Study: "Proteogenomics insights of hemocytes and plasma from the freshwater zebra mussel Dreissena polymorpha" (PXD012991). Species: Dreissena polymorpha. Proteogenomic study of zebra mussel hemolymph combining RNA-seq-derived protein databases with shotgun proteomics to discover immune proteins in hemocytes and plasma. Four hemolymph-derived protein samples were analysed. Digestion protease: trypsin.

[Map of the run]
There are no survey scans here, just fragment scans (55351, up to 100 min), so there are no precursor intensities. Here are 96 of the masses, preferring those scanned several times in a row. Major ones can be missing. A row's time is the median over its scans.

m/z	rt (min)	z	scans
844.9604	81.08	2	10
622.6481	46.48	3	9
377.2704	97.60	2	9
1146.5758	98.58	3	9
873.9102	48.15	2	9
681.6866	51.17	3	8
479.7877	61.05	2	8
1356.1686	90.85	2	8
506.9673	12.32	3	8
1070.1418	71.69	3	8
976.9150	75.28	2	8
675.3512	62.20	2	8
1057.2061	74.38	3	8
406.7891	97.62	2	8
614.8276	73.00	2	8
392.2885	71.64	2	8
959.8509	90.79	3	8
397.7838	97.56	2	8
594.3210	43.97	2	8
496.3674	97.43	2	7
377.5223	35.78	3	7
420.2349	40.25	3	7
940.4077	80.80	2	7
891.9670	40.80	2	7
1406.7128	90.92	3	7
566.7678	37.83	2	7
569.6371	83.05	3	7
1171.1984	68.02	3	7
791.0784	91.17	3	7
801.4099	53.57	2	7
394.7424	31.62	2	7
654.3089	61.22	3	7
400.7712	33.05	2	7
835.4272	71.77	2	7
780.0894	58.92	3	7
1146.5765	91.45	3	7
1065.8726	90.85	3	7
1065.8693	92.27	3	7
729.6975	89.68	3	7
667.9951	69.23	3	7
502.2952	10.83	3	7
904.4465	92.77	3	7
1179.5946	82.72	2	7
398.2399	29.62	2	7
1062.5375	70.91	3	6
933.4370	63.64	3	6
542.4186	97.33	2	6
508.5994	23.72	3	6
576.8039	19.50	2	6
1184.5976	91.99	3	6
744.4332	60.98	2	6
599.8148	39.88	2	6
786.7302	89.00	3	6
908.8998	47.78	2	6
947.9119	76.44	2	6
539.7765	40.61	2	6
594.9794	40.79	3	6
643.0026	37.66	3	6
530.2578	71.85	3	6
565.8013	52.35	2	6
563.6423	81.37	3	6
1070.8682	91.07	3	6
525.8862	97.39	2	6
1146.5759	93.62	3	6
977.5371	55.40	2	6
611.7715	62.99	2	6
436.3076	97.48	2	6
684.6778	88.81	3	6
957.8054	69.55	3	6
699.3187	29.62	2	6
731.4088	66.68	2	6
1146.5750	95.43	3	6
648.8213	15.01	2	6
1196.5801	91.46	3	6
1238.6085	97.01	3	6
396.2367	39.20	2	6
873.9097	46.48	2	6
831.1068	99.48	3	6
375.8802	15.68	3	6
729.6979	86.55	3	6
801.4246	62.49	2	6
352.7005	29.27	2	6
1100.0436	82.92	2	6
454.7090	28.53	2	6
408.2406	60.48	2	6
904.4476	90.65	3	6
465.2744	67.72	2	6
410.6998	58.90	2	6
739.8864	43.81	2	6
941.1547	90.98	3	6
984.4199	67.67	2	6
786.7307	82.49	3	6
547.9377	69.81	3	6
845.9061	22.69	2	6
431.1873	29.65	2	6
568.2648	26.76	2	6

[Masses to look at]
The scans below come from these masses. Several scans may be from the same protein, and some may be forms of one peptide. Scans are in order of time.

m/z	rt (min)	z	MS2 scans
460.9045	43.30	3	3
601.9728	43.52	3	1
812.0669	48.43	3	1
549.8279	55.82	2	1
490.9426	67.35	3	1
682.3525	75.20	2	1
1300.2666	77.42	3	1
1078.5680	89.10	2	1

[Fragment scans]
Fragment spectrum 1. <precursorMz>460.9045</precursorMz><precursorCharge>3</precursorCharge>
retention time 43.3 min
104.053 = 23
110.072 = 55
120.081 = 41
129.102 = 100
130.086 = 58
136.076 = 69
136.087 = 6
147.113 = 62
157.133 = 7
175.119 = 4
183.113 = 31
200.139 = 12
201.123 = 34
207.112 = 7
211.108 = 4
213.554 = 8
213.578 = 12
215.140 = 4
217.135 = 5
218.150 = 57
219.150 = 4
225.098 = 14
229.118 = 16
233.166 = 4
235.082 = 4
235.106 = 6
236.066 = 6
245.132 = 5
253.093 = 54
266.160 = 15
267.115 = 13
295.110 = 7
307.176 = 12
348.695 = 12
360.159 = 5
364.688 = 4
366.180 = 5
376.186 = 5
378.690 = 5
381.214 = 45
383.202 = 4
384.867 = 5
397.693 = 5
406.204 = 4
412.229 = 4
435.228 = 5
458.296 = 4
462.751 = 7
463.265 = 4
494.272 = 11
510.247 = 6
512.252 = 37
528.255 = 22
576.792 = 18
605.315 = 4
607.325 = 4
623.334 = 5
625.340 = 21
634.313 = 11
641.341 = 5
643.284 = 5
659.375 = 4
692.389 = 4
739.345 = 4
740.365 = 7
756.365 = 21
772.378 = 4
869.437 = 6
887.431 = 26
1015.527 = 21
Candidates:
  LDHKFDLMYAK (strong, 90%)
Protein: Tubulin alpha chain (DPMN_058801, A0A9D4C2S2)
Peak assignments: 104.053 = immonium M | 110.072 = immonium H | 120.081 = immonium F | 129.102 = y1-18 | 130.086 = y1-17 | 136.076 = immonium Y | 147.113 = y1 | 200.139 = y2-18 | 201.123 = a2 | 207.112 = internal YA-28 | 211.108 = b2-18 | 218.150 = y2 | 225.098 = internal DH-28 | 229.118 = b2 | 235.106 = internal YA | 245.132 = internal LM | 253.093 = internal DH | 266.160 = internal HK | 267.115 = internal MY-28 | 295.110 = internal MY | 360.159 = internal DLM | 366.180 = b3 | 376.186 = internal FDL | 378.690 = b6^2 | 381.214 = y3 | 384.867 = y9^3 | 435.228 = b7^2 | 494.272 = b4 | 512.252 = y4 | 528.255 = internal DHKF | 576.792 = y9^2 | 623.334 = b5-18 | 625.340 = y5 | 634.313 = y10^2 | 641.341 = b5 | 739.345 = b6-17 | 740.365 = y6 | 756.365 = b6 | 869.437 = b7 | 887.431 = y7 | 1015.527 = y8

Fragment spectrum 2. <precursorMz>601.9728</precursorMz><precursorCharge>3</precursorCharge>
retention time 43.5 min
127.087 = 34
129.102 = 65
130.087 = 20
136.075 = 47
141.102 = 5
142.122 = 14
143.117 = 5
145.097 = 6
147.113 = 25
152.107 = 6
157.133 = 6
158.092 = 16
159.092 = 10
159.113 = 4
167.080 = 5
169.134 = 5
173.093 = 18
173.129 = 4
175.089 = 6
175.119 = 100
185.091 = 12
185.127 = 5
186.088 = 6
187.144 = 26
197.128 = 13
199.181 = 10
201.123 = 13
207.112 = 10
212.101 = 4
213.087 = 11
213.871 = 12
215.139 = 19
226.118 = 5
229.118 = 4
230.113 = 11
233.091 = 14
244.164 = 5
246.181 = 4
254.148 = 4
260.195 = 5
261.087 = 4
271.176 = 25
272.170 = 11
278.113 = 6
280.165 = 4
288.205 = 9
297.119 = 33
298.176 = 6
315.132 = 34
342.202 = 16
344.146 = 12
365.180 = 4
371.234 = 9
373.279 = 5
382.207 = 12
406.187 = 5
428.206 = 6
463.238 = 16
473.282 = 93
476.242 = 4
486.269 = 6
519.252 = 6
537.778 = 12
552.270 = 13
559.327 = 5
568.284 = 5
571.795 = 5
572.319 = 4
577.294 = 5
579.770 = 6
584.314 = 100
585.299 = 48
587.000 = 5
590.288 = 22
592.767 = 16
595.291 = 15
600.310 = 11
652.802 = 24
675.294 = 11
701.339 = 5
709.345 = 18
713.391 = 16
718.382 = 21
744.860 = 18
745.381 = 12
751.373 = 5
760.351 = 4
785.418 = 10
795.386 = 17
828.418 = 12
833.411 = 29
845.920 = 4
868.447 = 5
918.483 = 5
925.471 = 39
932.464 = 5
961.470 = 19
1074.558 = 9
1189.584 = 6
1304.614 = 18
Candidates:
  LTTAIDDLQDKANTER (very strong, 99%)
Protein: Uncharacterized protein (DPMN_078545, A0A9D3YQP5)
Peak assignments: 158.092 = y1-17 | 175.119 = y1 | 187.144 = a2 | 197.128 = b2-18 | 215.139 = b2 | 298.176 = b3-18 | 344.146 = internal IDD | 519.252 = y4 | 537.778 = y9^2 | 590.288 = y5 | 595.291 = y10^2 | 652.802 = y11^2 | 709.345 = y12^2 | 718.382 = y6 | 744.860 = y13^2 | 795.386 = y14^2 | 833.411 = y7 | 845.920 = y15^2 | 961.470 = y8 | 1074.558 = y9 | 1189.584 = y10 | 1304.614 = y11

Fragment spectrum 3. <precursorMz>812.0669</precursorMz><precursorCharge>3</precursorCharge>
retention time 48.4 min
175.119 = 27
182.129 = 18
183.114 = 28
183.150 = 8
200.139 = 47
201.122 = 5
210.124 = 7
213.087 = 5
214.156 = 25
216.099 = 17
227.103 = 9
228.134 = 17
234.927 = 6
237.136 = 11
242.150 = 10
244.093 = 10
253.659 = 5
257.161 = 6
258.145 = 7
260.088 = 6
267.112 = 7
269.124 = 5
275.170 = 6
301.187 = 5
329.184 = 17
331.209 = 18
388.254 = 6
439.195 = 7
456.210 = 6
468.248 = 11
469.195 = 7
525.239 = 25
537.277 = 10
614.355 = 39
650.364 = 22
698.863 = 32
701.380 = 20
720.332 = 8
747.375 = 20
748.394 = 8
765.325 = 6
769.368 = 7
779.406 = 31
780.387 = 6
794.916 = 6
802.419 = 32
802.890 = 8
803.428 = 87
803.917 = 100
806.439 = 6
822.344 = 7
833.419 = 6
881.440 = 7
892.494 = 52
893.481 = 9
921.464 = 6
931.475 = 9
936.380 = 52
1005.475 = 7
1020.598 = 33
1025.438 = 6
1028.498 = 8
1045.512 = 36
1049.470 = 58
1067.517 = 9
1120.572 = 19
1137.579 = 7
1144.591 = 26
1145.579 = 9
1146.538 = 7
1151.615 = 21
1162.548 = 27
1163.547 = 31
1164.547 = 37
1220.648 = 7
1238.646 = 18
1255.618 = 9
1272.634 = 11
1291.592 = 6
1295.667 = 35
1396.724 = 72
Candidates:
  VHSDPNDGNLIQVNETSPELQK (very strong, 99%)
Protein: AAA+ ATPase domain-containing protein (DPMN_142983, A0A9D4GCR1)
Peak assignments: 237.136 = b2 | 257.161 = y2-18 | 258.145 = y2-17 | 275.170 = y2 | 388.254 = y3 | 439.195 = b4 | 468.248 = internal PELQ | 525.239 = b10^2 | 614.355 = y5 | 701.380 = y6 | 765.325 = b7 | 802.419 = y7 | 822.344 = b8 | 931.475 = y8 | 936.380 = b9 | 1028.498 = y9-17 | 1045.512 = y9 | 1049.470 = b10 | 1144.591 = y10 | 1162.548 = b11 | 1163.547 = b11 isotope | 1164.547 = b11 2nd isotope | 1255.618 = y11-17 | 1272.634 = y11

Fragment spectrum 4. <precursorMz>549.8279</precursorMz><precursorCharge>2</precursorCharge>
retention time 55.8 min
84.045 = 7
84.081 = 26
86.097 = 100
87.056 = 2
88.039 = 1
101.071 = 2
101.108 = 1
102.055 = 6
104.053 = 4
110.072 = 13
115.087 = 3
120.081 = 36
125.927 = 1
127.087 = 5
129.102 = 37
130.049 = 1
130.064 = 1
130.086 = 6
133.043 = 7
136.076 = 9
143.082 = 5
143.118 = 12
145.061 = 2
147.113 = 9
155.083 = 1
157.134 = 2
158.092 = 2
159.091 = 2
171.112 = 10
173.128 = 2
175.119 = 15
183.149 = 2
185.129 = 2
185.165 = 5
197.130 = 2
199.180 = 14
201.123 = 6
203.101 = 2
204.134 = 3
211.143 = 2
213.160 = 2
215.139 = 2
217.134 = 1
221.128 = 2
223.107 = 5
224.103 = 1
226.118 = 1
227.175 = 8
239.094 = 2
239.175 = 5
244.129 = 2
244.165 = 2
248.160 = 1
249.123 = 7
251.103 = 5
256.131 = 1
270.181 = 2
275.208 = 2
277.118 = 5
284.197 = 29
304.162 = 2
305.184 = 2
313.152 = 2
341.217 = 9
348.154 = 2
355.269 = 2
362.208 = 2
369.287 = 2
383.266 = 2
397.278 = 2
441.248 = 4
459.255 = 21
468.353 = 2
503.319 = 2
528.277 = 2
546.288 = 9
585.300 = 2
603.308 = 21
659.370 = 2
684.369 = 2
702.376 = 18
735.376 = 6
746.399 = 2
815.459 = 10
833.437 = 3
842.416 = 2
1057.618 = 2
Candidates:
  GLLLVGSPGTGK (very strong, 99%)
Protein: AAA+ ATPase domain-containing protein (DPMN_142983, A0A9D4GCR1)
Peak assignments: 84.081 = immonium K-17 | 86.097 = immonium L/I | 101.108 = immonium K | 127.087 = internal PG-28 | 129.102 = y1-18 | 130.086 = y1-17 | 143.118 = a2 | 145.061 = internal GS | 147.113 = y1 | 155.083 = internal PG | 171.112 = b2 | 185.165 = internal LV-28 | 199.180 = internal LL-28 | 204.134 = y2 | 213.160 = internal LV | 226.118 = internal VGS-18 | 227.175 = internal LL | 244.129 = internal VGS | 256.131 = internal PGT | 270.181 = internal LVG | 284.197 = b3 | 305.184 = y3 | 313.152 = internal PGTG | 369.287 = a4 | 383.266 = internal LLVG | 397.278 = b4 | 441.248 = y5-18 | 459.255 = y5 | 528.277 = y6-18 | 546.288 = y6 | 585.300 = y7-18 | 603.308 = y7 | 684.369 = y8-18 | 702.376 = y8 | 815.459 = y9

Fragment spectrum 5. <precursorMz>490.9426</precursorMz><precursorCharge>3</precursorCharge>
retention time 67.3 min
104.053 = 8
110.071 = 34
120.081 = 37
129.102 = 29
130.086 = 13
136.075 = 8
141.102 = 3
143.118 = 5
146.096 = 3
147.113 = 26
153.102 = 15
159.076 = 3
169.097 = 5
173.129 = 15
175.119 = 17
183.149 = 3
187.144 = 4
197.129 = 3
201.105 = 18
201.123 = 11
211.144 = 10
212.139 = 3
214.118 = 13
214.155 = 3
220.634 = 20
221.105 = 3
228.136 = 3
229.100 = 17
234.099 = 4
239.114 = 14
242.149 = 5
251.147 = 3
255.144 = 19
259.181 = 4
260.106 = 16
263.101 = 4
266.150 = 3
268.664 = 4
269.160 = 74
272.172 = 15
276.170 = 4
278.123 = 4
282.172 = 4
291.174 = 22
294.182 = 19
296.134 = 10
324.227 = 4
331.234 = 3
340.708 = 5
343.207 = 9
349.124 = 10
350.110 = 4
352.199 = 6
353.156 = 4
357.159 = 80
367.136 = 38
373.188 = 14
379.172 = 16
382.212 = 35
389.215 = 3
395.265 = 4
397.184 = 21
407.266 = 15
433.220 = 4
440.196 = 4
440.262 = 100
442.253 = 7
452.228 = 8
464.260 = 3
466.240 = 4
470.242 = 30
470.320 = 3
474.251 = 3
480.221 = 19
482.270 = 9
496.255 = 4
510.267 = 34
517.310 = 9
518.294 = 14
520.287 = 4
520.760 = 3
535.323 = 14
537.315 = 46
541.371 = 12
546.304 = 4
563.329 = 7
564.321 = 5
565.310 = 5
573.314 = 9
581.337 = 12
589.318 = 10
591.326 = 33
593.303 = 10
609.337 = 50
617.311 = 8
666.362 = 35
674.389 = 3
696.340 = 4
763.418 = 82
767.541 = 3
Candidates:
  GTHTLVVPMQLFK (very strong, 99%)
Protein: Xaa-Pro dipeptidase (DPMN_175637, A0A9D4IG83)
Peak assignments: 104.053 = immonium M | 110.071 = immonium H | 120.081 = immonium F | 129.102 = y1-18 | 130.086 = y1-17 | 147.113 = y1 | 159.076 = b2 | 276.170 = y2-18 | 278.123 = b3-18 | 294.182 = y2 | 296.134 = b3 | 352.199 = internal HTL | 357.159 = internal PMQ | 373.188 = internal MQL | 379.172 = b4-18 | 382.212 = y6^2 | 389.215 = internal QLF | 397.184 = b4 | 407.266 = y3 | 470.242 = internal PMQL | 482.270 = a5 | 510.267 = b5 | 517.310 = y4-18 | 518.294 = y4-17 | 535.323 = y4 | 581.337 = a6 | 589.318 = b11^2 | 591.326 = b6-18 | 609.337 = b6 | 617.311 = internal PMQLF | 666.362 = y5 | 763.418 = y6

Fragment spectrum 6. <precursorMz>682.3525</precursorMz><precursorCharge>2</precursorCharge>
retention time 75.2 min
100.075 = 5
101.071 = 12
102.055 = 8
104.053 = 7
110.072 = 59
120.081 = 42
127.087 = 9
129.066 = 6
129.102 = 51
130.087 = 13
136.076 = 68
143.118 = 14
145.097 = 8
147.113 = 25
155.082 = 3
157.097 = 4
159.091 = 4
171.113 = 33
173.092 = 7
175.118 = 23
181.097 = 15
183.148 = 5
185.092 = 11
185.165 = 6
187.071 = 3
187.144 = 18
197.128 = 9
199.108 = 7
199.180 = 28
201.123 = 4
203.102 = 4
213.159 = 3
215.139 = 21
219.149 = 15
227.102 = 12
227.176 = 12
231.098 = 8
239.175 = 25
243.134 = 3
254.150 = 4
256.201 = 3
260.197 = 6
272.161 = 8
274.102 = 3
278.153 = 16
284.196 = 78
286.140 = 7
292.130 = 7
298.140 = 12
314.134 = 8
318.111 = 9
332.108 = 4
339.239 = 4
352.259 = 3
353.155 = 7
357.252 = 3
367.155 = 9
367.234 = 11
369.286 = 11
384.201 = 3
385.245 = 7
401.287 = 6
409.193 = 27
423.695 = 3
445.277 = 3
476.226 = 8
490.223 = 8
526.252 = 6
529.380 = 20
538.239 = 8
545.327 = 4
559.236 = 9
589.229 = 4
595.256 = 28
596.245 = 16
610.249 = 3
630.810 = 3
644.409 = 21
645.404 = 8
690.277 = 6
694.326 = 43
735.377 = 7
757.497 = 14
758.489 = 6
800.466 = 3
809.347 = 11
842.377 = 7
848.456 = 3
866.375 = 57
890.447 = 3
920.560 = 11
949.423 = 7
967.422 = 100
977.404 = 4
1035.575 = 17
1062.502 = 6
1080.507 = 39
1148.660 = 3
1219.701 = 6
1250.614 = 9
Candidates:
  LGLLTGDVGEMMK (very strong, 99%)
Protein: Xaa-Pro dipeptidase (DPMN_175637, A0A9D4IG83)
Peak assignments: 102.055 = immonium E | 104.053 = immonium M | 129.102 = y1-18 | 130.087 = y1-17 | 143.118 = a2 | 147.113 = y1 | 171.113 = b2 | 254.150 = internal LTG-18 | 256.201 = a3 | 272.161 = internal LTG | 274.102 = internal TGD | 278.153 = y2 | 284.196 = b3 | 286.140 = internal VGE | 318.111 = internal GEM | 385.245 = internal GLLT | 409.193 = y3 | 538.239 = y4 | 595.256 = y5 | 694.326 = y6 | 809.347 = y7 | 866.375 = y8 | 967.422 = y9 | 1062.502 = y10-18 | 1080.507 = y10 | 1250.614 = y12

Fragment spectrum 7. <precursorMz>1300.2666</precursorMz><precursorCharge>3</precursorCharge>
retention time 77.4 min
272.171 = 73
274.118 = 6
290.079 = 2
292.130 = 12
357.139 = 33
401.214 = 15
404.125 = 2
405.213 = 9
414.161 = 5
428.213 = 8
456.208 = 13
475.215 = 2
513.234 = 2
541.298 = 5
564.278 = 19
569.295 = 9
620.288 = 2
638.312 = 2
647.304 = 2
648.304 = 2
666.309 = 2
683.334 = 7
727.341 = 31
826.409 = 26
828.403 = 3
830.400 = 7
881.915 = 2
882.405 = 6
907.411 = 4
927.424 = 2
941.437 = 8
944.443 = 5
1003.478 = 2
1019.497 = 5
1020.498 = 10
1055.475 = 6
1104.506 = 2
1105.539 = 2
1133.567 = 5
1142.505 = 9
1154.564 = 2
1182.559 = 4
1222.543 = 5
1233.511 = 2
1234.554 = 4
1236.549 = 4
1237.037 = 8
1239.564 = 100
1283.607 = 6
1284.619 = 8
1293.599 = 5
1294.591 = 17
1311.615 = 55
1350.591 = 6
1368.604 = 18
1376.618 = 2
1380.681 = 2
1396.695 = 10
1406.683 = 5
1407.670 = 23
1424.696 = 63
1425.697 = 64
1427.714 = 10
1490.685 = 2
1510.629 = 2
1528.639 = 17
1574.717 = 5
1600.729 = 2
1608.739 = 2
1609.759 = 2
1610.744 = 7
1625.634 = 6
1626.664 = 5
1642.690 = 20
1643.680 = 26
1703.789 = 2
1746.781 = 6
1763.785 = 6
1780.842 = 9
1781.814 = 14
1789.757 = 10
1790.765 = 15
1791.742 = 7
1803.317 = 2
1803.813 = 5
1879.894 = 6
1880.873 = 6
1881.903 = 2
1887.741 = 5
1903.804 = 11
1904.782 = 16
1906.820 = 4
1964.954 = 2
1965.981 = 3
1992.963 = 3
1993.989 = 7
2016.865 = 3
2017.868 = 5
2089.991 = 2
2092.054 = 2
Candidates: no reliable match

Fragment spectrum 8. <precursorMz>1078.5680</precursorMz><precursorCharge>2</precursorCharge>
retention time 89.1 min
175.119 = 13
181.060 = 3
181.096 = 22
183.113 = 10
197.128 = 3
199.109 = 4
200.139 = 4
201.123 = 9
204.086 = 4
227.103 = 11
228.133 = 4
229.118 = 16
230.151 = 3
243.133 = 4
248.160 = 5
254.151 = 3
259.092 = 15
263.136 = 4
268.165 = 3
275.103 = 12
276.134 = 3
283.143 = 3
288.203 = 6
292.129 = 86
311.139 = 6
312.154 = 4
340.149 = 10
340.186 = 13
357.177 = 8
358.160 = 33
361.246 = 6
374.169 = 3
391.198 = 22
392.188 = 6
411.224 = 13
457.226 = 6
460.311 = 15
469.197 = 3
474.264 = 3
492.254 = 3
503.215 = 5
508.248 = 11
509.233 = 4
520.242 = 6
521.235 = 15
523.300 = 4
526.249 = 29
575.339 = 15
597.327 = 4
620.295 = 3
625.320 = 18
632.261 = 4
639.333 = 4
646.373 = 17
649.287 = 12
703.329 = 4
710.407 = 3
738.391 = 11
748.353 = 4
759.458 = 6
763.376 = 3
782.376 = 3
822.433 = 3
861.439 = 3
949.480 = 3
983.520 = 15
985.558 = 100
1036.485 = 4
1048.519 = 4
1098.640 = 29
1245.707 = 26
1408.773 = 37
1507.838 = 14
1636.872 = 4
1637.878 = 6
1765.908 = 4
Candidates:
  YQVEEVYFLPEIADVLTK (strong, 90%)
Protein: Xaa-Pro dipeptidase (DPMN_175637, A0A9D4IG83)
Peak assignments: 199.109 = internal PE-28 | 200.139 = internal QV-28 | 201.123 = internal VE-28 | 227.103 = internal PE | 228.133 = internal QV | 229.118 = internal VE | 230.151 = y2-18 | 243.133 = internal EI | 248.160 = y2 | 259.092 = internal EE | 275.103 = b2-17 | 283.143 = internal YF-28 | 292.129 = b2 | 311.139 = internal YF | 340.149 = internal VEE-18 | 340.186 = internal LPE | 357.177 = internal QVE | 358.160 = internal VEE | 361.246 = y3 | 374.169 = b3-17 | 391.198 = b3 | 411.224 = internal PEIA | 457.226 = internal VEEV | 460.311 = y4 | 503.215 = b4-17 | 520.242 = b4 | 526.249 = internal PEIAD | 575.339 = y5 | 625.320 = internal PEIADV | 632.261 = b5-17 | 646.373 = y6 | 649.287 = b5 | 748.353 = b6 | 759.458 = y7 | 985.558 = y9 | 1098.640 = y10 | 1245.707 = y11 | 1408.773 = y12 | 1507.838 = y13 | 1636.872 = y14 | 1637.878 = y14 isotope | 1765.908 = y15

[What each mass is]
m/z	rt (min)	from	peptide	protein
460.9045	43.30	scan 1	LDHKFDLMYAK	Tubulin alpha chain (A0A9D4C2S2)
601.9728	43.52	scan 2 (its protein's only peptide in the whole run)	LTTAIDDLQDKANTER	Uncharacterized protein (A0A9D3YQP5) (rests on one peptide)
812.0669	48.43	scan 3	VHSDPNDGNLIQVNETSPELQK	AAA+ ATPase domain-containing protein (A0A9D4GCR1)
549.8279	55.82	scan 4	GLLLVGSPGTGK	AAA+ ATPase domain-containing protein (A0A9D4GCR1)
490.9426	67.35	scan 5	GTHTLVVPMQLFK	Xaa-Pro dipeptidase (A0A9D4IG83)
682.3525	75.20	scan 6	LGLLTGDVGEMMK	Xaa-Pro dipeptidase (A0A9D4IG83)
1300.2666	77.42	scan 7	unlabelled	-
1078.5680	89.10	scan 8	YQVEEVYFLPEIADVLTK	Xaa-Pro dipeptidase (A0A9D4IG83)

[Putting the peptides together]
- Scans 3 and 4: 2 peptides of AAA+ ATPase domain-containing protein (DPMN_142983, A0A9D4GCR1). These scans cover residues 302-313 and 630-651 of its 751 residues.
- Scans 5, 6 and 8: 3 peptides of Xaa-Pro dipeptidase (DPMN_175637, A0A9D4IG83). These scans cover residues 13-25, 122-139 and 345-357 of its 500 residues.